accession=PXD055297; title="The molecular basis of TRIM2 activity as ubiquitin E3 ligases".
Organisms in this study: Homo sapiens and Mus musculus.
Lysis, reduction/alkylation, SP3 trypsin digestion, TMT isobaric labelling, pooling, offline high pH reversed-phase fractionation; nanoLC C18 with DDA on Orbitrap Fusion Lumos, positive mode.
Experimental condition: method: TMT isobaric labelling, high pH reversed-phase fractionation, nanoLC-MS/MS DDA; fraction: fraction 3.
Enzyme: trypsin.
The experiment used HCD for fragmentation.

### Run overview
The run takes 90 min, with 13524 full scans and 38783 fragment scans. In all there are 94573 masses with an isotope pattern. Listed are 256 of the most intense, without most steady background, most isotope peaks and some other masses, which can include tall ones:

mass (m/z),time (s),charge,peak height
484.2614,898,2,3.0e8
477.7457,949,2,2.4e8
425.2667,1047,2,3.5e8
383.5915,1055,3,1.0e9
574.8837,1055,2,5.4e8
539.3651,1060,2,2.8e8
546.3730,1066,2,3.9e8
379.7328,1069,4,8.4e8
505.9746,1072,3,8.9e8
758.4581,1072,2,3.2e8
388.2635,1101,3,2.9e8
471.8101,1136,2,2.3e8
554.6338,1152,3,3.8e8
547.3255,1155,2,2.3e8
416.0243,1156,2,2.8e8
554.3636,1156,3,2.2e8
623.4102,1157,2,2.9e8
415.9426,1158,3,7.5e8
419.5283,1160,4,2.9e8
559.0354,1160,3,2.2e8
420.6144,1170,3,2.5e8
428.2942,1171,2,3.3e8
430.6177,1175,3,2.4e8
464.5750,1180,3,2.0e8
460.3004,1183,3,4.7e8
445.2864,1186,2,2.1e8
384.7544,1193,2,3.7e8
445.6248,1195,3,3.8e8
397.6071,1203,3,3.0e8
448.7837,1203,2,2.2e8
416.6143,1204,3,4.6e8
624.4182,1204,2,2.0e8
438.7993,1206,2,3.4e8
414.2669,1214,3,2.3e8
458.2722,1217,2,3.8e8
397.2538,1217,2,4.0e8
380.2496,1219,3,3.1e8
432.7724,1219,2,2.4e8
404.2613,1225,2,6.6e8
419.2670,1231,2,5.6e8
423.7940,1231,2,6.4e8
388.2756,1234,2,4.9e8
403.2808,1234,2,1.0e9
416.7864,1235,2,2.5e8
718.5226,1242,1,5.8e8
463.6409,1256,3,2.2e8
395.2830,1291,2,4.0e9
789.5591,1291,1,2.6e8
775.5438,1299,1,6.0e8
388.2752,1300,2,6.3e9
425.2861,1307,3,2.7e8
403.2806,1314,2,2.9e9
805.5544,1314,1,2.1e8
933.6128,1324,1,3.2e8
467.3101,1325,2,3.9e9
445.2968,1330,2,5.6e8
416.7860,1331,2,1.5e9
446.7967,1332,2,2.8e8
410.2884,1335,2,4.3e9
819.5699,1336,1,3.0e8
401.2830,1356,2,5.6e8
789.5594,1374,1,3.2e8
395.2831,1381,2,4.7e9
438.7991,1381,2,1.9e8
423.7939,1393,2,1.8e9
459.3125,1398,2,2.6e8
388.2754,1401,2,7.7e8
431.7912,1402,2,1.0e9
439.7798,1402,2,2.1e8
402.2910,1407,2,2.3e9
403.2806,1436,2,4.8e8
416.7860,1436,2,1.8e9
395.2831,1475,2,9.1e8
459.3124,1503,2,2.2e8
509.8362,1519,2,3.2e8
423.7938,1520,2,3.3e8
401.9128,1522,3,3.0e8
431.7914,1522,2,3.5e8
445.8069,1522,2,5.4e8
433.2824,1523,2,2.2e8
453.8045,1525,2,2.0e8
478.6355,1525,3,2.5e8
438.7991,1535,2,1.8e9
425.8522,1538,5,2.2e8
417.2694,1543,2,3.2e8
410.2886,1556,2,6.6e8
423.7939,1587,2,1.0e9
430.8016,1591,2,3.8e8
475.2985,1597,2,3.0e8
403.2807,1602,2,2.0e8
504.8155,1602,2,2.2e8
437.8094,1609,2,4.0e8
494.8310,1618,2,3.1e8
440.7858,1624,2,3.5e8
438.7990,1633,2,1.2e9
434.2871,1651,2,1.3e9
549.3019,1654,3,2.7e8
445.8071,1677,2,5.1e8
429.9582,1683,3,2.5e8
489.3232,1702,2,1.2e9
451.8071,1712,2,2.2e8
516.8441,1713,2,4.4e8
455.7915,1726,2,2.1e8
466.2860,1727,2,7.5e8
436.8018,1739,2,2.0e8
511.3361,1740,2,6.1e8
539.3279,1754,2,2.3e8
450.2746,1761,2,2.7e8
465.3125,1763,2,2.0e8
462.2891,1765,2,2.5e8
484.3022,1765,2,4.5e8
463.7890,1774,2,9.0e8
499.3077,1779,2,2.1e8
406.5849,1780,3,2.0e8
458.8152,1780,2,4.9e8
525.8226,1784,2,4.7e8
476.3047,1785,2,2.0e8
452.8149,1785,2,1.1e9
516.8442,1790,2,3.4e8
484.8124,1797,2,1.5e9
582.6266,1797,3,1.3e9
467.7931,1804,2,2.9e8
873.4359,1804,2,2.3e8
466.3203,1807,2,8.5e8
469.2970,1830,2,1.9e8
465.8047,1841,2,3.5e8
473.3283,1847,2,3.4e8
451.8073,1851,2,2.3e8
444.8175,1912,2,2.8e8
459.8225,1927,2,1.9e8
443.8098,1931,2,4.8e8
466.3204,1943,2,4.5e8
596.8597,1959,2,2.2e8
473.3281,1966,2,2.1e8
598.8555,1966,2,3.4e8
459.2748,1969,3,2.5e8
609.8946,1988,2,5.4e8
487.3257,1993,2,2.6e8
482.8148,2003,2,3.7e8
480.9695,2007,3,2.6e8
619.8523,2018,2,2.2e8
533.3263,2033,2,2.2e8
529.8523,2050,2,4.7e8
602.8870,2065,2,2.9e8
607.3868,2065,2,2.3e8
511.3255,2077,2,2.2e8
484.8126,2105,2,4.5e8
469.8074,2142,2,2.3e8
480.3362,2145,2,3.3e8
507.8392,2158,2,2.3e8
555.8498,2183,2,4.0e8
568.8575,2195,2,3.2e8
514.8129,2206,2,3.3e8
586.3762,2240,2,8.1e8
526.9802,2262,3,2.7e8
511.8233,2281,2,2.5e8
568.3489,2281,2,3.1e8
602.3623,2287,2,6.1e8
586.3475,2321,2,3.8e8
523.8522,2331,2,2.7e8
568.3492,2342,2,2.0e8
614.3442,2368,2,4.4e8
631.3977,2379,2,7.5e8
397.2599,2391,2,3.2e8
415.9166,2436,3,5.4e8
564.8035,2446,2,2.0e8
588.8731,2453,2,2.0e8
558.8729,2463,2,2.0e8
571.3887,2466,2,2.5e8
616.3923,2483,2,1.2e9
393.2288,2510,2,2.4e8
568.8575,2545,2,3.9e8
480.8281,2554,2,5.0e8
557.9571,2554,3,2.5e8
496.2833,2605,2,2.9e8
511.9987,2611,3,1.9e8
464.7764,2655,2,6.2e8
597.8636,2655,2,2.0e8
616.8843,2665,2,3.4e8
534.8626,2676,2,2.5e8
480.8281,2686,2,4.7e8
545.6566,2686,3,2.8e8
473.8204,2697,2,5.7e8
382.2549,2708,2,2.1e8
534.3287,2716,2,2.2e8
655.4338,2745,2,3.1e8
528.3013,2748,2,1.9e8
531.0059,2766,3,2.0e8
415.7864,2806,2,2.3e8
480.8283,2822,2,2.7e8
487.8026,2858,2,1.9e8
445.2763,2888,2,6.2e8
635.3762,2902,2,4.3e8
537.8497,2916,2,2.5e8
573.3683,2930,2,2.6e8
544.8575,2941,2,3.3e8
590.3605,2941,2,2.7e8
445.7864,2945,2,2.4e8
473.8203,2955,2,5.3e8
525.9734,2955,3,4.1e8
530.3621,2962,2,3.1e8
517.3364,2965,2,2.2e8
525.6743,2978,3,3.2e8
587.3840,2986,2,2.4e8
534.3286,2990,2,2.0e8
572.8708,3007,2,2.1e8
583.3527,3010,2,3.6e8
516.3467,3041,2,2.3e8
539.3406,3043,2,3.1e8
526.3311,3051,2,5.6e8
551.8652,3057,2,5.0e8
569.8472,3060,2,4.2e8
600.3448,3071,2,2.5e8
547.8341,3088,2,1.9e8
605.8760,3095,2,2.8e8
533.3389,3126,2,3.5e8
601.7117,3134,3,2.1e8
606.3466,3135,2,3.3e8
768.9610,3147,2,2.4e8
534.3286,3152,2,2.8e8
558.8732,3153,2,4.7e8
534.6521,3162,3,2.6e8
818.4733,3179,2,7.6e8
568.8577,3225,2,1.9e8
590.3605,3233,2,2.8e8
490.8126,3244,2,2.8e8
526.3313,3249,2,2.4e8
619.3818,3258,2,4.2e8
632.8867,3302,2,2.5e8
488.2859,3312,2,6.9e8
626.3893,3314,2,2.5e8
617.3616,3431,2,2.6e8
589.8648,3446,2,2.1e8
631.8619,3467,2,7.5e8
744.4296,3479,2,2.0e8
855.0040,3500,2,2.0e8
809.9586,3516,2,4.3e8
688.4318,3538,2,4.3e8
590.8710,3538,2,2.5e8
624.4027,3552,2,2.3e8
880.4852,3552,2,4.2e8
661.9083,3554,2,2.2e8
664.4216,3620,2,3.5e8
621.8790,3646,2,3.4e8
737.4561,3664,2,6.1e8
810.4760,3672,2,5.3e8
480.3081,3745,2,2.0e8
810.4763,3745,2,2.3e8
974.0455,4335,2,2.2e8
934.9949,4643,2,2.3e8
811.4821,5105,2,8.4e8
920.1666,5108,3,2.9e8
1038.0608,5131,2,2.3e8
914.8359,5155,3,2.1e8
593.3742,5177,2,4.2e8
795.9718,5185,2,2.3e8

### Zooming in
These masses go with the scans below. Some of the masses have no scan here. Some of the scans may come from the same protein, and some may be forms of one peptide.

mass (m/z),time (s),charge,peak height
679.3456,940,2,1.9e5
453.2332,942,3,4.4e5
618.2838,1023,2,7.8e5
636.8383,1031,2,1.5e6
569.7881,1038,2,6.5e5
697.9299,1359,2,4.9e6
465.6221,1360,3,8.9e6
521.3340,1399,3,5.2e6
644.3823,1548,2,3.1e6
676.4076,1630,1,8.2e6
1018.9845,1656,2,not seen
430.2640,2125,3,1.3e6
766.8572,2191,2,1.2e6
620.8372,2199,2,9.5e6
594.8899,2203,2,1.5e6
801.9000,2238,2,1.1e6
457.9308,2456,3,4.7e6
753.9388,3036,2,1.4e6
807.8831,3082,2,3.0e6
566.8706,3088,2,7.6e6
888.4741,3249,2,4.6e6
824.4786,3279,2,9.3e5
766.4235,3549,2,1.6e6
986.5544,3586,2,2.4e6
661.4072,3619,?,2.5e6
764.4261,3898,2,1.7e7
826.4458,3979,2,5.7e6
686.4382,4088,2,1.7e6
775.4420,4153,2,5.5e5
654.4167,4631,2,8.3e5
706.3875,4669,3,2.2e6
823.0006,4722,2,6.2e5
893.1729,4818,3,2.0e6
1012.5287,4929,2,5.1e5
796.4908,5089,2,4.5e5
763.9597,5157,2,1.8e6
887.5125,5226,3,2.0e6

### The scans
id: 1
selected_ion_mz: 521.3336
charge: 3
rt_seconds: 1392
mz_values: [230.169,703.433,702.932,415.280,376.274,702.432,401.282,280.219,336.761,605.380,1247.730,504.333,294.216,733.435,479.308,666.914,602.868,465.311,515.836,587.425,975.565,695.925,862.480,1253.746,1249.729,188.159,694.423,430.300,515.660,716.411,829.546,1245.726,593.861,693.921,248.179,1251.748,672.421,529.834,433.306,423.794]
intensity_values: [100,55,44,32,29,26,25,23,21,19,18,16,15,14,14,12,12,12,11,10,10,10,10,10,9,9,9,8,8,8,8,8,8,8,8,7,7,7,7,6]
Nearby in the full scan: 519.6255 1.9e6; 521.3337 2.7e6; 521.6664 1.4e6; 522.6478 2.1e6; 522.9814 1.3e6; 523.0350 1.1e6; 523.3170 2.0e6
Fragment matches:
376.274  y(1)
504.333  y(2)
605.380  y(3)
733.435  y(4)
862.480  y(5)
975.565  y(6)
587.425  b(1)
294.216  b(1)(2+)
829.546  b(3)
415.280  b(3)(2+)
479.308  b(4)(2+)
529.834  b(5)(2+)
593.861  b(6)(2+)
716.411  y(4)-NH3
515.660  parent-NH3(3+)
230.169  tag ion
Leading candidate: [TMT6plex]-K[TMT6plex]LEQTQK[TMT6plex], 99%
Source protein: Protein O-mannosyl-transferase TMTC4 (Tmtc4, Q8BG19)

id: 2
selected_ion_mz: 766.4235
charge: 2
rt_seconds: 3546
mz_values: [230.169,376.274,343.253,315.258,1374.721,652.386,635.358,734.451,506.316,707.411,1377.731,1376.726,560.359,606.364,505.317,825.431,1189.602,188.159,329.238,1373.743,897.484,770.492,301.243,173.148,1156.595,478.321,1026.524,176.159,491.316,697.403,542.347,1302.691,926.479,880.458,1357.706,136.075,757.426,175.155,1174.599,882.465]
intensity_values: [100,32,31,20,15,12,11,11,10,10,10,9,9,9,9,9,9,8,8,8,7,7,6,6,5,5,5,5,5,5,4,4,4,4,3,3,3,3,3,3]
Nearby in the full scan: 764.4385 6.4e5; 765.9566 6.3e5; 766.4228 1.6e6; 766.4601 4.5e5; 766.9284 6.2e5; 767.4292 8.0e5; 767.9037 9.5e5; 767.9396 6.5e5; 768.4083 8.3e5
Fragment matches:
376.274  y(1)
505.317  y(2)
606.364  y(3)
707.411  y(4)
897.484  y(5)
1026.524  y(6)
343.253  b(1)
506.316  b(2)
635.358  b(3)
825.431  b(4)
926.479  b(5)
880.458  y(5)-NH3
315.258  a(1)
478.321  a(2)
136.075  imm. Y
230.169  tag ion
Leading candidate: [TMT6plex]-LYEW[Trp->Kynurenin]TTEK[TMT6plex], 90%
Source protein: DNA damage-binding protein 1 (Ddb1, Q3U1J4)

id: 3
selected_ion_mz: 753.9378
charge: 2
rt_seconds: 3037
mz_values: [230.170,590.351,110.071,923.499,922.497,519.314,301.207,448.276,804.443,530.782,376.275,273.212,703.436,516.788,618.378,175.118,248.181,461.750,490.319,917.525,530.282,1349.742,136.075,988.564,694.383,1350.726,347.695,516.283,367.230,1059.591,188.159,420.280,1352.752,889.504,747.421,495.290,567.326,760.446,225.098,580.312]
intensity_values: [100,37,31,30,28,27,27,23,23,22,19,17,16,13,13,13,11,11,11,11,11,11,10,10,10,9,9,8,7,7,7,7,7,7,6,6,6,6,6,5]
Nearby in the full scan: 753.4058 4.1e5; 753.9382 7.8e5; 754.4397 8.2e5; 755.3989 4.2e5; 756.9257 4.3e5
Fragment matches:
376.275  y(1)
490.319  y(2)
618.378  y(3)
747.421  y(4)
804.443  y(5)
917.525  y(6)
988.564  y(7)
301.207  b(1)
448.276  b(2)
519.314  b(3)
590.351  b(4)
703.436  b(5)
889.504  b(7)
273.212  a(1)
420.280  a(2)
230.170  tag ion
Leading candidate: [TMT6plex]-AFAAIGEQNK[TMT6plex], 99%
Source protein: Protein lin-28 homolog B (Lin28b, Q45KJ6)

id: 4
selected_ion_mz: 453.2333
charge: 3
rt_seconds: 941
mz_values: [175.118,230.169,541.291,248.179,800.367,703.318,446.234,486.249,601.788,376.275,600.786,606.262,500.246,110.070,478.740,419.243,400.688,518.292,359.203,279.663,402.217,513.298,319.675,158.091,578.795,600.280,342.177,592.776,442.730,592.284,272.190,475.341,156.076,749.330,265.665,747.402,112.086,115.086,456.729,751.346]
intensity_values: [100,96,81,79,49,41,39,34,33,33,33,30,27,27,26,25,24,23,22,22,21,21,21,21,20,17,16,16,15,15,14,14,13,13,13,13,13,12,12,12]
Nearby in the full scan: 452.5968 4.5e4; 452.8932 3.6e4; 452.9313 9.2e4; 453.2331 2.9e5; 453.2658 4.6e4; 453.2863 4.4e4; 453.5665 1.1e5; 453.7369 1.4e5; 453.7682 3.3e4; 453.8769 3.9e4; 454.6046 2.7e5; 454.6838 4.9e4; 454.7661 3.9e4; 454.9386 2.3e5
Fragment matches:
175.118  y(1)
359.203  y(3)
446.234  y(4)
606.262  y(5)
703.318  y(6)
800.367  y(7)
400.688  y(7)(2+)
478.740  y(8)(2+)
402.217  b(2)
279.663  b(3)(2+)
456.729  b(6)(2+)
500.246  b(7)(2+)
592.284  b(9)(2+)
158.091  y(1)-NH3
342.177  y(3)-NH3
541.291  b(3)-NH3
319.675  b(4)-NH3(2+)
112.086  imm. R-NH3
230.169  tag ion
Leading candidate: [TMT6plex]-GDRPPC[Carbamidomethyl]SPSR, 99%
Source protein: Polypyrimidine tract-binding protein 3 (Ptbp3, Q8BHD7)

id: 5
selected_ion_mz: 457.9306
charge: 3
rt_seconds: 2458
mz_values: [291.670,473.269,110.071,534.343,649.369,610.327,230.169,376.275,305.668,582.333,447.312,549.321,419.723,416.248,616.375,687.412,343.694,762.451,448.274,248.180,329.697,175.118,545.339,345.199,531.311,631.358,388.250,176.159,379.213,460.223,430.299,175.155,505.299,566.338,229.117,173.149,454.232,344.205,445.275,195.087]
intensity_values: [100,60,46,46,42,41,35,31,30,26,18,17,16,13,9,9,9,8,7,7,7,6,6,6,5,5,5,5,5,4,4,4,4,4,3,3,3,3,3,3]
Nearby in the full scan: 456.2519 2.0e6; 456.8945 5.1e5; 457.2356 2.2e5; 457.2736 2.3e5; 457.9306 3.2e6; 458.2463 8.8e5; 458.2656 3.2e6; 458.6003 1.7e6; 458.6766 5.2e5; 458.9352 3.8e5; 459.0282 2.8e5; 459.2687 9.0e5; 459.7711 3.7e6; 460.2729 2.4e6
Fragment matches:
376.275  y(1)
447.312  y(2)
534.343  y(3)
649.369  y(4)
762.451  y(5)
416.248  b(1)
473.269  b(2)
610.327  b(3)
305.668  b(3)(2+)
419.723  b(5)(2+)
631.358  y(4)-H2O
454.232  b(6)-H2O(2+)
388.250  a(1)
445.275  a(2)
582.333  a(3)
195.087  internal GH
229.117  internal LD
110.071  imm. H
230.169  tag ion
Leading candidate: [TMT6plex]-WGHLDSAK[TMT6plex], 99%
Source protein: Protein O-mannosyl-transferase TMTC4 (Tmtc4, Q8BG19)
Looks chimeric with: [TMT6plex]-FATHAAALSVR (3+), giving y(1) 175.118, b(2) 448.274, y(5) 545.339, b(3) 549.321, y(6) 616.375, y(7) 687.412

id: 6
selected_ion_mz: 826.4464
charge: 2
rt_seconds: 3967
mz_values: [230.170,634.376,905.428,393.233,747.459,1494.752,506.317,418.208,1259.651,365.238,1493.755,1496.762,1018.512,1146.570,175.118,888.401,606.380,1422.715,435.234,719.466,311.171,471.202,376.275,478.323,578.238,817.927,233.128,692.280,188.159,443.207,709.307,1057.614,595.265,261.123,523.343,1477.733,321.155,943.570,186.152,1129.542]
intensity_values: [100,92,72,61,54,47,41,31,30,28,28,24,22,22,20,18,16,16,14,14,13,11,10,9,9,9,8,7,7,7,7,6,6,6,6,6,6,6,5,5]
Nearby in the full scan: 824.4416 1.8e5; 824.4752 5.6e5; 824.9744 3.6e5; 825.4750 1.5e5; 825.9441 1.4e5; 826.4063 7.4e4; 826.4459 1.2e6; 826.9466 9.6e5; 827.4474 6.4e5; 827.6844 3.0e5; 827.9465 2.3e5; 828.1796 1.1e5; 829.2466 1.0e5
Fragment matches:
175.118  y(1)
435.234  y(3)
595.265  y(4)
709.307  y(5)
905.428  y(7)
1018.512  y(8)
1146.570  y(9)
1259.651  y(10)
393.233  b(1)
506.317  b(2)
634.376  b(3)
747.459  b(4)
943.570  b(6)
1057.614  b(7)
321.155  y(2)-NH3
418.208  y(3)-NH3
578.238  y(4)-NH3
692.280  y(5)-NH3
888.401  y(7)-NH3
1129.542  y(9)-NH3
365.238  a(1)
478.323  a(2)
606.380  a(3)
719.466  a(4)
817.927  parent-NH3(2+)
233.128  internal PY-CO
261.123  internal PY
311.171  internal PVN
471.202  internal PVNC[Carbamidomethyl]
230.170  tag ion
Leading candidate: [TMT6plex]-YLQIPVNC[Carbamidomethyl]PYR, 99%
Source protein: Catalase (Cat, P24270)

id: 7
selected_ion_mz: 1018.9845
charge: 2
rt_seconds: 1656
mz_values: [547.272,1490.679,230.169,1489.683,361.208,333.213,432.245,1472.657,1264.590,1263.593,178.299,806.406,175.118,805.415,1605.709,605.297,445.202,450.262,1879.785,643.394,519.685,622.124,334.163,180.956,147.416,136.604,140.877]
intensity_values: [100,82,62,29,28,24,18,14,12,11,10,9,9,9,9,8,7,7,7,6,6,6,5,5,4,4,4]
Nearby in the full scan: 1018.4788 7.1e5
Fragment matches:
175.118  y(1)
605.297  y(6)
805.415  y(8)
1263.593  y(12)
1489.683  y(14)
361.208  b(1)
432.245  b(2)
547.272  b(3)
1472.657  y(14)-NH3
333.213  a(1)
230.169  tag ion
1264.590  y(12) M+1
1490.679  y(14) M+1
Leading candidate: [TMT6plex]-MADPESNQETVNSSAAR selected as M+1, 90%
Source protein: E3 ubiquitin-protein ligase TRIP12 (Trip12, G5E870)

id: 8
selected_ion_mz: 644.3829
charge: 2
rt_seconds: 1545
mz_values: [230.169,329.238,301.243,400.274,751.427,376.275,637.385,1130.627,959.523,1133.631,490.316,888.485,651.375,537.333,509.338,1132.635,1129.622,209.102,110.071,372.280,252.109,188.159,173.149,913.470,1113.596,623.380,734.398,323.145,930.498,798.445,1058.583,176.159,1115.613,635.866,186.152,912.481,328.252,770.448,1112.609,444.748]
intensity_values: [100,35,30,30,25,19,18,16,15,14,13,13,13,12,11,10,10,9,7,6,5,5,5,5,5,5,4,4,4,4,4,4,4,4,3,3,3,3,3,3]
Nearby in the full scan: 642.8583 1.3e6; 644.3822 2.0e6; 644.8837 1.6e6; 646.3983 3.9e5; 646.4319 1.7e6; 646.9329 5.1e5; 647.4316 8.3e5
Fragment matches:
376.275  y(1)
490.316  y(2)
637.385  y(3)
751.427  y(4)
888.485  y(5)
444.748  y(5)(2+)
959.523  y(6)
329.238  b(1)
400.274  b(2)
537.333  b(3)
651.375  b(4)
798.445  b(5)
912.481  b(6)
734.398  y(4)-NH3
301.243  a(1)
372.280  a(2)
509.338  a(3)
623.380  a(4)
770.448  a(5)
635.866  parent-NH3(2+)
209.102  internal AH
252.109  internal HN
323.145  internal AHN
110.071  imm. H
230.169  tag ion
Leading candidate: [TMT6plex]-VAHNFNK[TMT6plex], 99%
Source protein: Pyruvate carboxylase, mitochondrial (Pc, Q05920)

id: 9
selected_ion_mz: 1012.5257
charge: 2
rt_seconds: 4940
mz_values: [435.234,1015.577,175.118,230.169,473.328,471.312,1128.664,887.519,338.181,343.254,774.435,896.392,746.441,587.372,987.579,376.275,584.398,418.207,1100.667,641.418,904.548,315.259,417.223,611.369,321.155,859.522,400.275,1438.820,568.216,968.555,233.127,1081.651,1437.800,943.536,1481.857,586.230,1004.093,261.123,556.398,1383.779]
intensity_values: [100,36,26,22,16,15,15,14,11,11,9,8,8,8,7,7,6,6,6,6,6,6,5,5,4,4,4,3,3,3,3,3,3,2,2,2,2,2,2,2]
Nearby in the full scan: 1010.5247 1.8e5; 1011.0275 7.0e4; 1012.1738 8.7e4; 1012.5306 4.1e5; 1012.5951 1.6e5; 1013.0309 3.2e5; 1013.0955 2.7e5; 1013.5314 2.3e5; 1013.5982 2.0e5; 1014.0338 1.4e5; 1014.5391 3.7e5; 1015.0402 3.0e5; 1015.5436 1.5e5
Fragment matches:
175.118  y(1)
338.181  y(2)
435.234  y(3)
586.230  y(4)
896.392  y(7)
343.254  b(1)
400.275  b(2)
611.369  b(4)
774.435  b(5)
887.519  b(6)
1015.577  b(7)
1128.664  b(8)
1438.820  b(11)
321.155  y(2)-NH3
417.223  y(3)-H2O
418.207  y(3)-NH3
568.216  y(4)-H2O
315.259  a(1)
746.441  a(5)
859.522  a(6)
987.579  a(7)
1100.667  a(8)
233.127  internal PY-CO
261.123  internal PY
230.169  tag ion
Leading candidate: [TMT6plex]-LGPNYLQIPVNC[Trioxidation]PYR, 90%
Source protein: Catalase (Cat, P24270)

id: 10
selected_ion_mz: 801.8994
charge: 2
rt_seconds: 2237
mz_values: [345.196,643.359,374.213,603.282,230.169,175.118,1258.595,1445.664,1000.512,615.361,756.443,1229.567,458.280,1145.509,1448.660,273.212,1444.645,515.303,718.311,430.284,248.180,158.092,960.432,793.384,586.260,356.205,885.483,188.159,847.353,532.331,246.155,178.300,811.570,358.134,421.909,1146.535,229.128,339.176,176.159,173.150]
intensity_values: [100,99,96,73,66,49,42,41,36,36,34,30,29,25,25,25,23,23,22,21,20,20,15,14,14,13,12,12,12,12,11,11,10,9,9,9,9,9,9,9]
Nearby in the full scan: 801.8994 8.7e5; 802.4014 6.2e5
Fragment matches:
175.118  y(1)
246.155  y(2)
374.213  y(3)
603.282  y(5)
718.311  y(6)
847.353  y(7)
960.432  y(8)
1145.509  y(10)
1258.595  y(11)
345.196  b(1)
458.280  b(2)
515.303  b(3)
643.359  b(4)
756.443  b(5)
885.483  b(6)
1000.512  b(7)
1229.567  b(9)
158.092  y(1)-NH3
229.128  y(2)-NH3
356.205  y(3)-H2O
586.260  y(5)-NH3
430.284  a(2)
615.361  a(4)
793.384  parent-NH3(2+)
358.134  internal NDQ
230.169  tag ion
Leading candidate: [TMT6plex]-DLGQIEDNDQAR, 99%
Source protein: Dip2c protein (Dip2c, B7ZMZ7)

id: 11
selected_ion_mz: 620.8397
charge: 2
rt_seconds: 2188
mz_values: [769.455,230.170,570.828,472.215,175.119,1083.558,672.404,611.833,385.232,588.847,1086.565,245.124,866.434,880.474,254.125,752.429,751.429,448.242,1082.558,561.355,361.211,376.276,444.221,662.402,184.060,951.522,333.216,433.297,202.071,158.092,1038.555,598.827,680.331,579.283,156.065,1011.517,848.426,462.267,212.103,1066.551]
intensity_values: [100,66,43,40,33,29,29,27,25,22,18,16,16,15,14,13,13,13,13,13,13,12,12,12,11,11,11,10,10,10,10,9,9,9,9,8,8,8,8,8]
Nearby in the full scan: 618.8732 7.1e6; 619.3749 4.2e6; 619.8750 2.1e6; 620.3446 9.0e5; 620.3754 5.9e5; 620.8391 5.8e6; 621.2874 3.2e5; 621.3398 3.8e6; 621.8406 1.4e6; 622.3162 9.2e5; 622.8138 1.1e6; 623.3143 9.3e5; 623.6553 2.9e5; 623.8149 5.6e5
Fragment matches:
376.276  y(1)
433.297  y(2)
561.355  y(4)
662.402  y(5)
880.474  y(7)
361.211  b(1)
448.242  b(2)
579.283  b(3)
680.331  b(4)
333.216  a(1)
611.833  parent-H2O(2+)
230.170  tag ion
Leading candidate: [TMT6plex]-MSMTGAGK[TMT6plex], 90%
Source protein: Histone-lysine N-methyltransferase EHMT2 (Ehmt2, Q9Z148)

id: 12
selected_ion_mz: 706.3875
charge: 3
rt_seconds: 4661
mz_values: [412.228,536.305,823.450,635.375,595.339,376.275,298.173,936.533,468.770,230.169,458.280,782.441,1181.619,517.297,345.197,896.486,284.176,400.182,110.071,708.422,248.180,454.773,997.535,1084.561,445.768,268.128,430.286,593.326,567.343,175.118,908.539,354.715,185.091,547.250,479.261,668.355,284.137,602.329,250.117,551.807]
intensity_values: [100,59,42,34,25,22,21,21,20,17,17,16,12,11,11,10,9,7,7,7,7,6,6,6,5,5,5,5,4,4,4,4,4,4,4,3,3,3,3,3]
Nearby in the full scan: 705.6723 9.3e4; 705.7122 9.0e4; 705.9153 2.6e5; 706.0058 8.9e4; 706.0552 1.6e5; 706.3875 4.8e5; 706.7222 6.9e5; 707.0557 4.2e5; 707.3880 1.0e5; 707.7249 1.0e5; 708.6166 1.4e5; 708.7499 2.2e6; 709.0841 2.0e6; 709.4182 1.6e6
Fragment matches:
376.275  y(1)
536.305  y(2)
635.375  y(3)
782.441  y(4)
896.486  y(5)
997.535  y(6)
1084.561  y(7)
1181.619  y(8)
345.197  b(1)
458.280  b(2)
595.339  b(3)
298.173  b(3)(2+)
708.422  b(4)
354.715  b(4)(2+)
823.450  b(5)
412.228  b(5)(2+)
936.533  b(6)
468.770  b(6)(2+)
517.297  b(7)(2+)
668.355  b(10)(2+)
551.807  b(8)-H2O(2+)
602.329  b(9)-H2O(2+)
430.286  a(2)
567.343  a(3)
908.539  a(6)
185.091  internal PS
400.182  internal PSTN
479.261  internal IHLD
547.250  internal PSTNF
110.071  imm. H
230.169  tag ion
Leading candidate: [TMT6plex]-DIHLDLPSTNFVC[Carbamidomethyl]K[TMT6plex], 99%
Source protein: Protein SON (Son, Q9QX47)

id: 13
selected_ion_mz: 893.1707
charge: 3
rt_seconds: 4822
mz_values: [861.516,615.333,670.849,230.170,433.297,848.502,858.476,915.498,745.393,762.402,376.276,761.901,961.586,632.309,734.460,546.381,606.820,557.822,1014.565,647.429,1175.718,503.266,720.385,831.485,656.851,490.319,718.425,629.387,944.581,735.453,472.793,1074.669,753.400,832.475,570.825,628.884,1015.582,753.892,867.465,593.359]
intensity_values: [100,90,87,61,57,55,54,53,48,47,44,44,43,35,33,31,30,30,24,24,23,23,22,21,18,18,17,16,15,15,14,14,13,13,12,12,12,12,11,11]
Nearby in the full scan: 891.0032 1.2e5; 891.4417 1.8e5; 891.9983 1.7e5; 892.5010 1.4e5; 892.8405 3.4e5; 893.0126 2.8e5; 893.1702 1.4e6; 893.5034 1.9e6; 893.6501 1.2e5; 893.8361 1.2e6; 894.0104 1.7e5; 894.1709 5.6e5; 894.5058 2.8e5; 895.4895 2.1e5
Fragment matches: none made
Leading candidate: no reliable match

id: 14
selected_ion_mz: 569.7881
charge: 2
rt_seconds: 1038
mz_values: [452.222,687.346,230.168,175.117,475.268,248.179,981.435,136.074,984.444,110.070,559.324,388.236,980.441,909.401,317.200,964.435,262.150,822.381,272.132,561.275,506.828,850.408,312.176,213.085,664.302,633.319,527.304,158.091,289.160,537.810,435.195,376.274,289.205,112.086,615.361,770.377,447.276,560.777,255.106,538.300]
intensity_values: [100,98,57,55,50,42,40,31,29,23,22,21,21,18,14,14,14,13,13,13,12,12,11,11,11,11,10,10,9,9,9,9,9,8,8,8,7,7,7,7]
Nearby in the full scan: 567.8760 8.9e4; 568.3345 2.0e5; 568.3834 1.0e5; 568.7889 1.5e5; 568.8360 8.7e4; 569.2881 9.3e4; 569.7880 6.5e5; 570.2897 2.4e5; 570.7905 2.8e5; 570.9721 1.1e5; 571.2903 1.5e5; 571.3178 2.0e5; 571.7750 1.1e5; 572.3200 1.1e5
Fragment matches:
175.117  y(1)
289.160  y(2)
452.222  y(3)
664.302  y(5)
317.200  b(1)
388.236  b(2)
475.268  b(3)
687.346  b(5)
850.408  b(6)
158.091  y(1)-NH3
272.132  y(2)-NH3
435.195  y(3)-NH3
289.205  a(1)
447.276  a(3)
560.777  parent-H2O(2+)
561.275  parent-NH3(2+)
213.085  internal PD
112.086  imm. R-NH3
136.074  imm. Y
230.168  tag ion
Leading candidate: [TMT6plex]-SASPDYNR, 99%
Source protein: E3 ubiquitin-protein ligase TRIP12 (Trip12, G5E870)

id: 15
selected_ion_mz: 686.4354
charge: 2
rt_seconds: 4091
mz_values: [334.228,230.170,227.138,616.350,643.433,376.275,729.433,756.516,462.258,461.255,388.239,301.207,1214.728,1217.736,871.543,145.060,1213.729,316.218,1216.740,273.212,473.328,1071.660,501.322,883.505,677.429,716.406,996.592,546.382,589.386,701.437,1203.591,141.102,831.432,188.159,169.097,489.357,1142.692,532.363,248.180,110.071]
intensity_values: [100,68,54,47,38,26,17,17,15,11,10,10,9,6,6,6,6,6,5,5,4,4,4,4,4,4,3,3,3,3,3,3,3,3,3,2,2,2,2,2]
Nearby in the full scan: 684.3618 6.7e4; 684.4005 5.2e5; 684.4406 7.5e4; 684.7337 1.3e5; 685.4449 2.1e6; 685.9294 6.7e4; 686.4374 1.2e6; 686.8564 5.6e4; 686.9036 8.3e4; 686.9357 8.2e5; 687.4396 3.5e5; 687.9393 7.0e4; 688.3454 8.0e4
Fragment matches:
376.275  y(1)
489.357  y(2)
546.382  y(3)
643.433  y(4)
756.516  y(5)
871.543  y(6)
1071.660  y(8)
301.207  b(1)
388.239  b(2)
501.322  b(3)
616.350  b(4)
729.433  b(5)
883.505  b(7)
996.592  b(8)
273.212  a(1)
473.328  a(3)
701.437  a(5)
677.429  parent-H2O(2+)
230.170  tag ion
Leading candidate: [TMT6plex]-ASIDLPGIK[TMT6plex], 99%
Source protein: DNA damage-binding protein 1 (Ddb1, Q3U1J4)

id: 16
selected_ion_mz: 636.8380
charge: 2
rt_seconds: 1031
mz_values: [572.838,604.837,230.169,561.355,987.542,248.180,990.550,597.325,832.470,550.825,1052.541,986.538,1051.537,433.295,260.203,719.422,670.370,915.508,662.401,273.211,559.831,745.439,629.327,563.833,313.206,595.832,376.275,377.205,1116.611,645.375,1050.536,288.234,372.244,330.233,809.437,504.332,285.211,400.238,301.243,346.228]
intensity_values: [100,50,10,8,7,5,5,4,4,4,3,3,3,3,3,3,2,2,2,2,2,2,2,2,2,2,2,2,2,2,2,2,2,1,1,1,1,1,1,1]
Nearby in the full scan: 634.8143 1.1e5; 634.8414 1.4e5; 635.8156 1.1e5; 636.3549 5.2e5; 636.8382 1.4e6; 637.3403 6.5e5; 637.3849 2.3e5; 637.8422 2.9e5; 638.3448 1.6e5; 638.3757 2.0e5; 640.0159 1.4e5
Compared with scan 11, the neutral mass is about 32.00 Da heavier. Recurring here: that scan's y(1), y(2), y(4) and y(5).
Fragment matches:
376.275  y(1)
433.295  y(2)
504.332  y(3)
561.355  y(4)
662.401  y(5)
809.437  y(6)
377.205  b(1)
645.375  y(5)-NH3
745.439  y(6)-CH4SO
832.470  y(7)-CH4SO
400.238  b(2)-CH4SO
604.837  parent-CH4SO(2+)
230.169  tag ion
Leading candidate: [TMT6plex]-M[Oxidation]SM[Oxidation]TGAGK[TMT6plex], 90%
Source protein: Histone-lysine N-methyltransferase EHMT2 (Ehmt2, Q9Z148)

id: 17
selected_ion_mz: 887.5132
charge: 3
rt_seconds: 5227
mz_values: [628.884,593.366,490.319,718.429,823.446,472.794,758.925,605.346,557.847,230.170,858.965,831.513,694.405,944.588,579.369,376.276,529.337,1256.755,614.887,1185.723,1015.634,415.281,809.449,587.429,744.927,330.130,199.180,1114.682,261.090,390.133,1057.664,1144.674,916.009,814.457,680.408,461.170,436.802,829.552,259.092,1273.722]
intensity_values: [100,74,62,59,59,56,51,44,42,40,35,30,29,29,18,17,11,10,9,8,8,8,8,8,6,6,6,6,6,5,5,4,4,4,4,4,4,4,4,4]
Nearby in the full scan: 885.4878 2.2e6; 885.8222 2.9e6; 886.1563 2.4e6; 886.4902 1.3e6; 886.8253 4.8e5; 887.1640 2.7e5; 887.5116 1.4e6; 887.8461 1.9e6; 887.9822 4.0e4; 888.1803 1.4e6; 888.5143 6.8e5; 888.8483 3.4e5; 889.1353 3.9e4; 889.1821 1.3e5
Fragment matches:
376.276  y(1)
490.319  y(2)
605.346  y(3)
718.429  y(4)
831.513  y(5)
1015.634  y(7)
1144.674  y(8)
1273.722  y(9)
587.429  b(1)
829.552  b(3)
415.281  b(3)(2+)
944.588  b(4)
472.794  b(4)(2+)
1057.664  b(5)
529.337  b(5)(2+)
1114.682  b(6)
557.847  b(6)(2+)
1185.723  b(7)
593.366  b(7)(2+)
1256.755  b(8)
628.884  b(8)(2+)
694.405  b(9)(2+)
758.925  b(10)(2+)
823.446  b(11)(2+)
858.965  b(12)(2+)
259.092  internal EE
261.090  internal ME
330.130  internal EEA
390.133  internal MEE
461.170  internal AMEE
230.170  tag ion
Leading candidate: [TMT6plex]-K[TMT6plex]IEDLGAAMEEALILDNK[TMT6plex], 99%
Source protein: Spectrin alpha chain, non-erythrocytic 1 (Sptan1, P16546)

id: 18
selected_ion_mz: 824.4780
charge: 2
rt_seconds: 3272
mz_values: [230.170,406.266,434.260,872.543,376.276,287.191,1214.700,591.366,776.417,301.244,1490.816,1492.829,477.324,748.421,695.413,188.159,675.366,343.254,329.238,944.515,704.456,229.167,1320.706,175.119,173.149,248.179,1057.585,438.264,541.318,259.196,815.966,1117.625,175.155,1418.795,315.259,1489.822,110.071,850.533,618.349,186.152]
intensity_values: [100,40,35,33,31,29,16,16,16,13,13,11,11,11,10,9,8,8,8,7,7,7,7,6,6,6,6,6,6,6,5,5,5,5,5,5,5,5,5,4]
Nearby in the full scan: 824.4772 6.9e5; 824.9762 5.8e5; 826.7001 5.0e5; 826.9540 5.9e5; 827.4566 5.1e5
Fragment matches:
376.276  y(1)
477.324  y(2)
591.366  y(3)
704.456  y(4)
872.543  y(6)
1117.625  y(9)
1214.700  y(10)
287.191  b(1)
434.260  b(2)
618.349  b(4)
675.366  b(5)
776.417  b(6)
944.515  b(8)
1057.585  b(9)
259.196  a(1)
406.266  a(2)
748.421  a(6)
815.966  parent-NH3(2+)
230.170  tag ion
Leading candidate: [TMT6plex]-GFPSGTPALNTK[TMT6plex], 99%
Source protein: Serine/threonine-protein kinase PAK 2 (Pak2, Q8CIN4)

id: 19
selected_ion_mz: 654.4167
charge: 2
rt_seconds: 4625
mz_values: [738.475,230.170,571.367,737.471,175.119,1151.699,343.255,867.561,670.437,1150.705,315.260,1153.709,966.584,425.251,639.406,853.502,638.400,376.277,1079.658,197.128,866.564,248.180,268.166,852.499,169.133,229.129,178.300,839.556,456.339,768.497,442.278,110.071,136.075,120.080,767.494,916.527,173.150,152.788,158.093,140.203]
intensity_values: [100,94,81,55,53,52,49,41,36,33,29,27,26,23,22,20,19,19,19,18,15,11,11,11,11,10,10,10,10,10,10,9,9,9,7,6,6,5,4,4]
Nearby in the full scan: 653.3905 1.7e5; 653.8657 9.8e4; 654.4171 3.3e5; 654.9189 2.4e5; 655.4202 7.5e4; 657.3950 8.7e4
Fragment matches:
175.119  y(1)
442.278  y(4)
638.400  y(6)
737.471  y(7)
852.499  y(8)
343.255  b(1)
456.339  b(2)
571.367  b(3)
670.437  b(4)
767.494  b(5)
866.564  b(6)
158.093  y(1)-NH3
229.129  y(2)-NH3
425.251  y(4)-NH3
315.260  a(1)
169.133  internal VP-CO
197.128  internal VP
268.166  internal PVA
230.170  tag ion
Leading candidate: [TMT6plex]-LLDVPVPVAR, 99%
Source protein: Dynamin-1-like protein (Dnm1l, Q8K1M6)

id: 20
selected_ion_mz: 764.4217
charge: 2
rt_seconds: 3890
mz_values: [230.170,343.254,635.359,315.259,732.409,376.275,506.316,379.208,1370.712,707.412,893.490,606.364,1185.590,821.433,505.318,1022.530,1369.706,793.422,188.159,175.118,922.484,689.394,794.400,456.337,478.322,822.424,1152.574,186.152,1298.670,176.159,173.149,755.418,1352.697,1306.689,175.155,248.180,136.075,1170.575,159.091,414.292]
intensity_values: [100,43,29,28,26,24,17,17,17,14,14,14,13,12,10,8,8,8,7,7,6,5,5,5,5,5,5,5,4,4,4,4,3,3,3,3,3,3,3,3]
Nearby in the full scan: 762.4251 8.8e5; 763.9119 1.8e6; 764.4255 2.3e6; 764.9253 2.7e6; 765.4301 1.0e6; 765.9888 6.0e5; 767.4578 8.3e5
Compared with scan 2, this peptide measures about 4.00 Da lighter. The peaks in common include that scan's b(1), b(2), b(3), y(1), y(2), y(3) and y(4). Moved by the same mass: scan 2's b(4) to 821.433, b(5) to 922.484, y(5) to 893.490, y(6) to 1022.530.
Fragment matches:
376.275  y(1)
505.318  y(2)
606.364  y(3)
707.412  y(4)
893.490  y(5)
1022.530  y(6)
1185.590  y(7)
343.254  b(1)
506.316  b(2)
635.359  b(3)
821.433  b(4)
922.484  b(5)
1152.574  b(7)
315.259  a(1)
478.322  a(2)
755.418  parent-H2O(2+)
136.075  imm. Y
159.091  imm. W
230.170  tag ion
Leading candidate: [TMT6plex]-LYEWTTEK[TMT6plex], 90%
Source protein: DNA damage-binding protein 1 (Ddb1, Q3U1J4)

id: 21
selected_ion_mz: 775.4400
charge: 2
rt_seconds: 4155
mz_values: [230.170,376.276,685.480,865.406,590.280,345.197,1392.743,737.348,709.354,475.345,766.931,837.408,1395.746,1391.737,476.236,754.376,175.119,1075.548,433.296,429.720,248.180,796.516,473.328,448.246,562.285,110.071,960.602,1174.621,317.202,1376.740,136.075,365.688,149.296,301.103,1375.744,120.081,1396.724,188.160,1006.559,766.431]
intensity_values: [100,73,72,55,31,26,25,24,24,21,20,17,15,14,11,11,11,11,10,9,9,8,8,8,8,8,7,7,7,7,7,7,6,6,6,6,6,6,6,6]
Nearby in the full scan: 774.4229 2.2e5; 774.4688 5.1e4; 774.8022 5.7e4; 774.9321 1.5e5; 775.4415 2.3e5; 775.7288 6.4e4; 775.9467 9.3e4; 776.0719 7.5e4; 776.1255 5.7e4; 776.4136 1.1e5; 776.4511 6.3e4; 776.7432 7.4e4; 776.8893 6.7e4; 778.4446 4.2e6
Fragment matches:
376.276  y(1)
475.345  y(2)
685.480  y(4)
960.602  y(6)
345.197  b(1)
476.236  b(2)
590.280  b(3)
737.348  b(4)
865.406  b(5)
1075.548  b(7)
1174.621  b(8)
796.516  y(5)-NH3
317.202  a(1)
448.246  a(2)
562.285  a(3)
709.354  a(4)
837.408  a(5)
766.931  parent-NH3(2+)
120.081  imm. F
230.170  tag ion
Leading candidate: [TMT6plex]-DMNFQPLVK[TMT6plex], 90%
Source protein: Leucine-rich repeat neuronal protein 3 (Lrrn3, Q8CBC6)

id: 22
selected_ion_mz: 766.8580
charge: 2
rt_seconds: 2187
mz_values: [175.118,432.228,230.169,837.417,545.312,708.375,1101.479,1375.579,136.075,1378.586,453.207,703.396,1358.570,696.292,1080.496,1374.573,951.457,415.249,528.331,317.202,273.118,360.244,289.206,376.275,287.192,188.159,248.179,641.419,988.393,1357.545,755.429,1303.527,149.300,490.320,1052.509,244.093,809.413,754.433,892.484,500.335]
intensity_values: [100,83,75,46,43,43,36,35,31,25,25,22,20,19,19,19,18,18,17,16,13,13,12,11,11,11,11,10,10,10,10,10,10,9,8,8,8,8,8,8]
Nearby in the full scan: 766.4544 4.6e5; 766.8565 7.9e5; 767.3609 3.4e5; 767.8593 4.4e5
Fragment matches:
175.118  y(1)
453.207  y(3)
696.292  y(5)
988.393  y(7)
1101.479  y(8)
317.202  b(1)
432.228  b(2)
545.312  b(3)
708.375  b(4)
837.417  b(5)
951.457  b(6)
1080.496  b(7)
1358.570  b(9)
273.118  y(2)-NH3
289.206  a(1)
1052.509  a(7)
244.093  internal EN
136.075  imm. Y
230.169  tag ion
Leading candidate: [TMT6plex]-SDLYENEYDR, 99%
Source protein: Protein SON (Son, Q9QX47)

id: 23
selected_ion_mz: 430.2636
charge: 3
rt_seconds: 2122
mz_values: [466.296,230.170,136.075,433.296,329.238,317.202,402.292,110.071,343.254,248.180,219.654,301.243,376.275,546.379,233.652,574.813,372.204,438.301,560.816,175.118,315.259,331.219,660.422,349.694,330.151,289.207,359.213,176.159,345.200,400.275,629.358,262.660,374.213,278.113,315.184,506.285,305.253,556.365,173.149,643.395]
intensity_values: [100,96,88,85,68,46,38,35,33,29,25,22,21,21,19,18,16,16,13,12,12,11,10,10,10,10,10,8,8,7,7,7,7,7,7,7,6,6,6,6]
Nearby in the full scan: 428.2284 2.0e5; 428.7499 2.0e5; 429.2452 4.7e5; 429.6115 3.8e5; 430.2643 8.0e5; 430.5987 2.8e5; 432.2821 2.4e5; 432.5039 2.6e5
Fragment matches:
376.275  y(1)
433.296  y(2)
546.379  y(3)
660.422  y(4)
329.238  b(1)
466.296  b(2)
233.652  b(2)(2+)
629.358  b(3)
315.184  b(3)(2+)
372.204  b(4)(2+)
643.395  y(4)-NH3
301.243  a(1)
438.301  a(2)
278.113  internal YN
110.071  imm. H
136.075  imm. Y
230.170  tag ion
Leading candidate: [TMT6plex]-VHYNIGK[TMT6plex], 99%
Source protein: Protein O-mannosyl-transferase TMTC4 (Tmtc4, Q8BG19)

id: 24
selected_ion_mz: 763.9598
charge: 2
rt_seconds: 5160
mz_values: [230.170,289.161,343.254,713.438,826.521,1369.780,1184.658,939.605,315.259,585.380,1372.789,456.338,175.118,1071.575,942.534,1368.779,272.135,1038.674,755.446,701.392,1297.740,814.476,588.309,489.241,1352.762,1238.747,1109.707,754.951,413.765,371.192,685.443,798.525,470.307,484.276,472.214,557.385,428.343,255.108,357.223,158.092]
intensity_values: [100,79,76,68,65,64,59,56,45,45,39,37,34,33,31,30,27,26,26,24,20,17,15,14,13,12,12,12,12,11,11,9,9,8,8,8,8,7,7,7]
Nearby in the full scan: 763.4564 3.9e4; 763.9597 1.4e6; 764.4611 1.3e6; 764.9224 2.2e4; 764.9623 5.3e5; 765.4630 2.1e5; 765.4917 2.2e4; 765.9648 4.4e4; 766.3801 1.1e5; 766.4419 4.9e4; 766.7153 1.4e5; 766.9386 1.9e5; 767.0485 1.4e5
Fragment matches:
175.118  y(1)
289.161  y(2)
489.241  y(4)
588.309  y(5)
701.392  y(6)
814.476  y(7)
942.534  y(8)
1071.575  y(9)
1184.658  y(10)
343.254  b(1)
456.338  b(2)
585.380  b(3)
713.438  b(4)
826.521  b(5)
939.605  b(6)
1038.674  b(7)
1109.707  b(8)
1238.747  b(9)
158.092  y(1)-NH3
272.135  y(2)-NH3
472.214  y(4)-NH3
315.259  a(1)
428.343  a(2)
557.385  a(3)
685.443  a(4)
798.525  a(5)
754.951  parent-H2O(2+)
755.446  parent-NH3(2+)
371.192  internal LEQ
484.276  internal LEQI
230.170  tag ion
Leading candidate: [TMT6plex]-LLEQILVAENR, 99%
Source protein: NAD(+) hydrolase SARM1 (Sarm1, Q6PDS3)

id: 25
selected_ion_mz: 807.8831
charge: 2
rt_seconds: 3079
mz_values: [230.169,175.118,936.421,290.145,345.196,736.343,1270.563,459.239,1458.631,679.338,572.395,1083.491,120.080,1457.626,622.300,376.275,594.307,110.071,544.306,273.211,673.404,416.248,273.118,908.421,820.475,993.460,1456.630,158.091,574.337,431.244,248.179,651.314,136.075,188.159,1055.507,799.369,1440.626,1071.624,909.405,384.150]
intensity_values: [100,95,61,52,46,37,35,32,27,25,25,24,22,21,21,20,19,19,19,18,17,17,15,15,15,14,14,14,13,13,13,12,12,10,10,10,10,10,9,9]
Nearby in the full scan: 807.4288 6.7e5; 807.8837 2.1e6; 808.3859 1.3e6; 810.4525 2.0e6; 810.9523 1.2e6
Fragment matches:
175.118  y(1)
290.145  y(2)
679.338  y(5)
993.460  y(8)
1270.563  y(10)
345.196  b(1)
459.239  b(2)
622.300  b(3)
736.343  b(4)
936.421  b(6)
1083.491  b(7)
158.091  y(1)-NH3
273.118  y(2)-NH3
431.244  a(2)
594.307  a(3)
908.421  a(6)
799.369  parent-NH3(2+)
120.080  imm. F
136.075  imm. Y
230.169  tag ion
Leading candidate: [TMT6plex]-DNYNAEFLEDR, 99%
Source protein: Sorting nexin-16 (Snx16, Q8C080)

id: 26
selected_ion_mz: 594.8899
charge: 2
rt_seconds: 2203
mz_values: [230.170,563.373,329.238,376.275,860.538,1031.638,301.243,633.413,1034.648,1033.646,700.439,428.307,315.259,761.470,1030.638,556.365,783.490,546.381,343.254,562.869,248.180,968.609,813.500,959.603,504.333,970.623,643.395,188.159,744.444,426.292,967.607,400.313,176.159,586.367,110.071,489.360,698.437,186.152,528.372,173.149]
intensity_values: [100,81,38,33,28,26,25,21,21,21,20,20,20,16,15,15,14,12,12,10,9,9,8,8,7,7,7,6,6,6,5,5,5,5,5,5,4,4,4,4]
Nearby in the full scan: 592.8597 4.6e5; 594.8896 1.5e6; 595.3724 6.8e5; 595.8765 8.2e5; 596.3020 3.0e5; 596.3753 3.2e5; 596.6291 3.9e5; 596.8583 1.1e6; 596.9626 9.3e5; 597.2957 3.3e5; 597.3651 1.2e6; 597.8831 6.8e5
Fragment matches:
376.275  y(1)
489.360  y(2)
546.381  y(3)
633.413  y(4)
761.470  y(5)
860.538  y(6)
329.238  b(1)
428.307  b(2)
556.365  b(3)
643.395  b(4)
813.500  b(6)
744.444  y(5)-NH3
301.243  a(1)
400.313  a(2)
528.372  a(3)
230.170  tag ion
Leading candidate: [TMT6plex]-VVQSGIK[TMT6plex], 99%
Source protein: Histone-lysine N-methyltransferase EHMT2 (Ehmt2, Q9Z148)

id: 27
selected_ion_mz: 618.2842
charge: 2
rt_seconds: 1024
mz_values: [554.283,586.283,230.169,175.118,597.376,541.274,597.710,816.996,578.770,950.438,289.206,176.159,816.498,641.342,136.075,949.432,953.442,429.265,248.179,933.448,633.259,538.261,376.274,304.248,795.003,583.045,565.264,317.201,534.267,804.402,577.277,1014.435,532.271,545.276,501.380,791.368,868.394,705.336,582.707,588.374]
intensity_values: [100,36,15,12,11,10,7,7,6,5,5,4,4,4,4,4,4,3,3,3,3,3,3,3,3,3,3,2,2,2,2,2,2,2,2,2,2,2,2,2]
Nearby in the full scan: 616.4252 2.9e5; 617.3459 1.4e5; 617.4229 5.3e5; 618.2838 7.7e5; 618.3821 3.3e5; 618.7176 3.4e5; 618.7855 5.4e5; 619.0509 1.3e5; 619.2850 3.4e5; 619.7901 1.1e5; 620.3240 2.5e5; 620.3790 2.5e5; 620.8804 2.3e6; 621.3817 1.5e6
Fragment matches:
175.118  y(1)
538.261  y(4)
317.201  b(1)
289.206  a(1)
586.283  parent-CH4SO(2+)
136.075  imm. Y
230.169  tag ion
Leading candidate: [TMT6plex]-SM[Oxidation]M[Oxidation]SAYER, 90%
Source protein: Protein SON (Son, Q9QX47)

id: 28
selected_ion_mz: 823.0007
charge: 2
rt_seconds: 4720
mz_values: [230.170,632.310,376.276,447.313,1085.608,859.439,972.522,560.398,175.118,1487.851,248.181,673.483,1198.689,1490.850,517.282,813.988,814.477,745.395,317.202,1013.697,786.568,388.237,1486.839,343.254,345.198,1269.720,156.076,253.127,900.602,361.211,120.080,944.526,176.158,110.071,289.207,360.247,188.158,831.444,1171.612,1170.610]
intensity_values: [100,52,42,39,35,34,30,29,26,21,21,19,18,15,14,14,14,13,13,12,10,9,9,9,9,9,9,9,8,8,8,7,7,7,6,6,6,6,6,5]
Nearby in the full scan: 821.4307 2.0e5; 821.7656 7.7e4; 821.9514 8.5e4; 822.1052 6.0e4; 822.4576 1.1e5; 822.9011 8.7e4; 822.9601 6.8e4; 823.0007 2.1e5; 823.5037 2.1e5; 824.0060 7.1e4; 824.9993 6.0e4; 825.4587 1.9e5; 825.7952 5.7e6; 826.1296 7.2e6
Fragment matches:
376.276  y(1)
447.313  y(2)
560.398  y(3)
673.483  y(4)
786.568  y(5)
900.602  y(6)
1013.697  y(7)
317.202  b(1)
388.237  b(2)
517.282  b(3)
632.310  b(4)
745.395  b(5)
859.439  b(6)
972.522  b(7)
1085.608  b(8)
1198.689  b(9)
1269.720  b(10)
289.207  a(1)
360.247  a(2)
831.444  a(6)
944.526  a(7)
813.988  parent-H2O(2+)
230.170  tag ion
Leading candidate: [TMT6plex]-SAEDLNLLIAK[TMT6plex], 50%; alternatively [TMT6plex]-SAEDINLLIAK[TMT6plex], 50%
I/L variants: identical fragment masses.
Source protein: DNA damage-binding protein 1 (Ddb1, Q3U1J4)

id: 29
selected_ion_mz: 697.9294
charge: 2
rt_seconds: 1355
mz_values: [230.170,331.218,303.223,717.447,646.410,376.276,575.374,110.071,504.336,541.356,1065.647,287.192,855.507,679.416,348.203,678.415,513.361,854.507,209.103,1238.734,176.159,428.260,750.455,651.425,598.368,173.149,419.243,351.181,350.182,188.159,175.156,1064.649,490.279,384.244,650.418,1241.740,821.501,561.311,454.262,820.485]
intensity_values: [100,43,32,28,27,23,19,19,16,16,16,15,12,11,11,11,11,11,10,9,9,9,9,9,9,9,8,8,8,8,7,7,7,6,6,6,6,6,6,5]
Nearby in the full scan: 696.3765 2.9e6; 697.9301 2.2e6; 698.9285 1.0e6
Fragment matches:
376.276  y(1)
504.336  y(2)
575.374  y(3)
646.410  y(4)
717.447  y(5)
854.507  y(6)
1064.649  y(8)
331.218  b(1)
541.356  b(3)
678.415  b(4)
820.485  b(6)
419.243  y(6)-NH3(2+)
303.223  a(1)
513.361  a(3)
650.418  a(4)
209.103  internal HA
348.203  internal PLH
351.181  internal HAAA
490.279  internal PLHAA
110.071  imm. H
230.170  tag ion
Leading candidate: [TMT6plex]-TPLHAAAQK[TMT6plex], 99%
Source protein: Histone-lysine N-methyltransferase EHMT2 (Ehmt2, Q9Z148)

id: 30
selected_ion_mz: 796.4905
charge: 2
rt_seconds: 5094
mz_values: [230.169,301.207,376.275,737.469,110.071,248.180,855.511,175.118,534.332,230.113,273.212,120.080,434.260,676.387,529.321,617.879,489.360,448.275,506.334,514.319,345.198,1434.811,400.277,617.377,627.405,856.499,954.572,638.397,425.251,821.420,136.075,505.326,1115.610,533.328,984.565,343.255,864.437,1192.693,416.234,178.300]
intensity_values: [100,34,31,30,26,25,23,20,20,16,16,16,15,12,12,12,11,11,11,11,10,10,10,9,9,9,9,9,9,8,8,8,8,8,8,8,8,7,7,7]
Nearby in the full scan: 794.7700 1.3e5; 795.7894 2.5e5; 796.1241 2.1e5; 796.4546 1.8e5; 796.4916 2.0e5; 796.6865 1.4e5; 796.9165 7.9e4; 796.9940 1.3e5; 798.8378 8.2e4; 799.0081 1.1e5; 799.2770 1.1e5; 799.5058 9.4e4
Compared with scan 19, the neutral mass is about 284.15 Da heavier. Recurring here: that scan's y(1), y(6) and y(7). Moved by the same mass: that scan's b(1) to 627.405 (b(4) here), b(3) to 855.511 (b(6) here), b(4) to 954.572 (b(7) here).
Fragment matches:
175.118  y(1)
638.397  y(6)
737.469  y(7)
1192.693  y(11)
301.207  b(1)
400.277  b(2)
514.319  b(3)
627.405  b(4)
855.511  b(6)
954.572  b(7)
425.251  y(4)-NH3
273.212  a(1)
230.169  tag ion
Leading candidate: [TMT6plex]-AVNLLDVPVPVAR, 99%
Source protein: Dynamin-1-like protein (Dnm1l, Q8K1M6)

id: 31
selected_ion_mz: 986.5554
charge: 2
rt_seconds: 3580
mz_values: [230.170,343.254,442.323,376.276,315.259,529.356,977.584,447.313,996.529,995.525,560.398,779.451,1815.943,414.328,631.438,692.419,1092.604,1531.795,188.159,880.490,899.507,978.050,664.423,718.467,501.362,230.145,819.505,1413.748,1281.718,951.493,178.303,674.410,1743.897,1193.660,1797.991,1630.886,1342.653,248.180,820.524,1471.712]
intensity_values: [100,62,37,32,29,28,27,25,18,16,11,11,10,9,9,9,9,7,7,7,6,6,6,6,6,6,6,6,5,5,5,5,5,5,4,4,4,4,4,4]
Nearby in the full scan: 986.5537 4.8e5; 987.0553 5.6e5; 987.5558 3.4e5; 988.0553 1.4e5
Fragment matches:
376.276  y(1)
447.313  y(2)
560.398  y(3)
631.438  y(4)
718.467  y(5)
977.584  y(8)
1092.604  y(9)
1193.660  y(10)
343.254  b(1)
442.323  b(2)
529.356  b(3)
692.419  b(4)
779.451  b(5)
995.525  b(7)
674.410  b(4)-H2O
315.259  a(1)
414.328  a(2)
501.362  a(3)
664.423  a(4)
978.050  parent-NH3(2+)
230.170  tag ion
996.529  b(7) M+1
Leading candidate: [TMT6plex]-LVSYSTN[Deamidated]GTTSALAK[TMT6plex], 99%
Source protein: NAD(+) hydrolase SARM1 (Sarm1, Q6PDS3)

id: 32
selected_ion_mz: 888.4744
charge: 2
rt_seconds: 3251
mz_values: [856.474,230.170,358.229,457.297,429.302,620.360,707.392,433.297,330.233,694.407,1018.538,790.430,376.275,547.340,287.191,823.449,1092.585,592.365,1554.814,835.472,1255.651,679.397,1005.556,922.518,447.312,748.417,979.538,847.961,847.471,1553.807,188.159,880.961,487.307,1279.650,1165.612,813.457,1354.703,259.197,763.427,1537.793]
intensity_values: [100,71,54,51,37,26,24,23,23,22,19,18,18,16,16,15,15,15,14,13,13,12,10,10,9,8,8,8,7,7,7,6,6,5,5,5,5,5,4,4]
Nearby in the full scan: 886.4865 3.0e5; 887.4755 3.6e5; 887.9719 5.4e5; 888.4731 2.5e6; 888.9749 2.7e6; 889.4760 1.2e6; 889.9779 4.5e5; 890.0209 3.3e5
Fragment matches:
376.275  y(1)
433.297  y(2)
547.340  y(3)
694.407  y(4)
823.449  y(5)
922.518  y(6)
287.191  b(1)
358.229  b(2)
457.297  b(3)
620.360  b(4)
707.392  b(5)
1005.556  y(7)-CH4SO
1092.585  y(8)-CH4SO
1255.651  y(9)-CH4SO
790.430  b(6)-CH4SO
1018.538  b(8)-CH4SO
1165.612  b(9)-CH4SO
1279.650  b(10)-CH4SO
259.197  a(1)
330.233  a(2)
429.302  a(3)
592.365  a(4)
679.397  a(5)
856.474  parent-CH4SO(2+)
230.170  tag ion
Leading candidate: [TMT6plex]-GAVYSM[Oxidation]VEFNGK[TMT6plex], 99%
Source protein: DNA damage-binding protein 1 (Ddb1, Q3U1J4)

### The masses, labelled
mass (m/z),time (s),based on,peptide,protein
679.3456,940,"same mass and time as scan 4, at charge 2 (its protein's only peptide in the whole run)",[TMT6plex]-GDRPPC[Carbamidomethyl]SPSR,Ptbp3 (rests on one peptide)
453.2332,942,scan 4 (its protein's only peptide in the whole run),[TMT6plex]-GDRPPC[Carbamidomethyl]SPSR,Ptbp3 (rests on one peptide)
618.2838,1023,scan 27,[TMT6plex]-SM[Oxidation]M[Oxidation]SAYER,Son
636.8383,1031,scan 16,[TMT6plex]-M[Oxidation]SM[Oxidation]TGAGK[TMT6plex],Ehmt2
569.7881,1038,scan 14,[TMT6plex]-SASPDYNR,Trip12
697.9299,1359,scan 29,[TMT6plex]-TPLHAAAQK[TMT6plex],Ehmt2
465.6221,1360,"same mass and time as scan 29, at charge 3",[TMT6plex]-TPLHAAAQK[TMT6plex],Ehmt2
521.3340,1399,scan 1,[TMT6plex]-K[TMT6plex]LEQTQK[TMT6plex],Tmtc4
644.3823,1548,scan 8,[TMT6plex]-VAHNFNK[TMT6plex],Pc
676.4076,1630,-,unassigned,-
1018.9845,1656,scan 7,[TMT6plex]-MADPESNQETVNSSAAR selected as M+1,Trip12
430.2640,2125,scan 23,[TMT6plex]-VHYNIGK[TMT6plex],Tmtc4
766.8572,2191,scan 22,[TMT6plex]-SDLYENEYDR,Son
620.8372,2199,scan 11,[TMT6plex]-MSMTGAGK[TMT6plex],Ehmt2
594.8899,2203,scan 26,[TMT6plex]-VVQSGIK[TMT6plex],Ehmt2
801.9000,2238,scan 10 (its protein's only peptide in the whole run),[TMT6plex]-DLGQIEDNDQAR,Dip2c (rests on one peptide)
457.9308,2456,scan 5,[TMT6plex]-WGHLDSAK[TMT6plex],Tmtc4
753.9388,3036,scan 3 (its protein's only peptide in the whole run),[TMT6plex]-AFAAIGEQNK[TMT6plex],Lin28b (rests on one peptide)
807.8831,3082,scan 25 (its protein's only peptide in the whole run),[TMT6plex]-DNYNAEFLEDR,Snx16 (rests on one peptide)
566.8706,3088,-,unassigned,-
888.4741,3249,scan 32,[TMT6plex]-GAVYSM[Oxidation]VEFNGK[TMT6plex],Ddb1
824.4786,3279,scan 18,[TMT6plex]-GFPSGTPALNTK[TMT6plex],Pak2
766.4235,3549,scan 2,[TMT6plex]-LYEW[Trp->Kynurenin]TTEK[TMT6plex],Ddb1
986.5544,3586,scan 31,[TMT6plex]-LVSYSTN[Deamidated]GTTSALAK[TMT6plex],Sarm1
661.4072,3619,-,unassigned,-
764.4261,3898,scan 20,[TMT6plex]-LYEWTTEK[TMT6plex],Ddb1
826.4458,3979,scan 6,[TMT6plex]-YLQIPVNC[Carbamidomethyl]PYR,Cat
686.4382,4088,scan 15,[TMT6plex]-ASIDLPGIK[TMT6plex],Ddb1
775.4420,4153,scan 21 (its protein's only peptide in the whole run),[TMT6plex]-DMNFQPLVK[TMT6plex],Lrrn3 (rests on one peptide)
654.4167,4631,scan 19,[TMT6plex]-LLDVPVPVAR,Dnm1l
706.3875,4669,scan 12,[TMT6plex]-DIHLDLPSTNFVC[Carbamidomethyl]K[TMT6plex],Son
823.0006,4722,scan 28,[TMT6plex]-SAEDLNLLIAK[TMT6plex] (I or L uncertain),Ddb1
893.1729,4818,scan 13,unassigned,-
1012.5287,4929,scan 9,[TMT6plex]-LGPNYLQIPVNC[Trioxidation]PYR,Cat
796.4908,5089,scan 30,[TMT6plex]-AVNLLDVPVPVAR,Dnm1l
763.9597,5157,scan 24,[TMT6plex]-LLEQILVAENR,Sarm1
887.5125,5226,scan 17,[TMT6plex]-K[TMT6plex]IEDLGAAMEEALILDNK[TMT6plex],Sptan1

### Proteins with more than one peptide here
- Scans 1, 5 and 23: 3 peptides of Protein O-mannosyl-transferase TMTC4 (Tmtc4, Q8BG19). These scans cover residues 484-490, 699-706 and 732-738 of its 741 residues.
- Scans 2, 15, 20, 28 and 32: 4 peptides of DNA damage-binding protein 1 (Ddb1, Q3U1J4). These scans cover residues 25-35, 400-408, 868-879 and 890-897 of its 1140 residues.
- Scans 6 and 9: 2 peptides of Catalase (Cat, P24270). These scans cover residues 366-380 of its 527 residues.
- Scans 7 and 14: 2 peptides of E3 ubiquitin-protein ligase TRIP12 (Trip12, G5E870). These scans cover residues 75-82 and 356-372 of its 2025 residues.
- Scans 11, 16, 26 and 29: 3 peptides of Histone-lysine N-methyltransferase EHMT2 (Ehmt2, Q9Z148). These scans cover residues 185-192, 740-748 and 1084-1090 of its 1263 residues.
- Scans 12, 22 and 27: 3 peptides of Protein SON (Son, Q9QX47). These scans cover residues 1027-1034, 1550-1559 and 1690-1703 of its 2444 residues.
- Scans 19 and 30: 2 peptides of Dynamin-1-like protein (Dnm1l, Q8K1M6). These scans cover residues 622-634 of its 736 residues.
- Scans 24 and 31: 2 peptides of NAD(+) hydrolase SARM1 (Sarm1, Q6PDS3). These scans cover residues 147-157 and 377-391 of its 724 residues.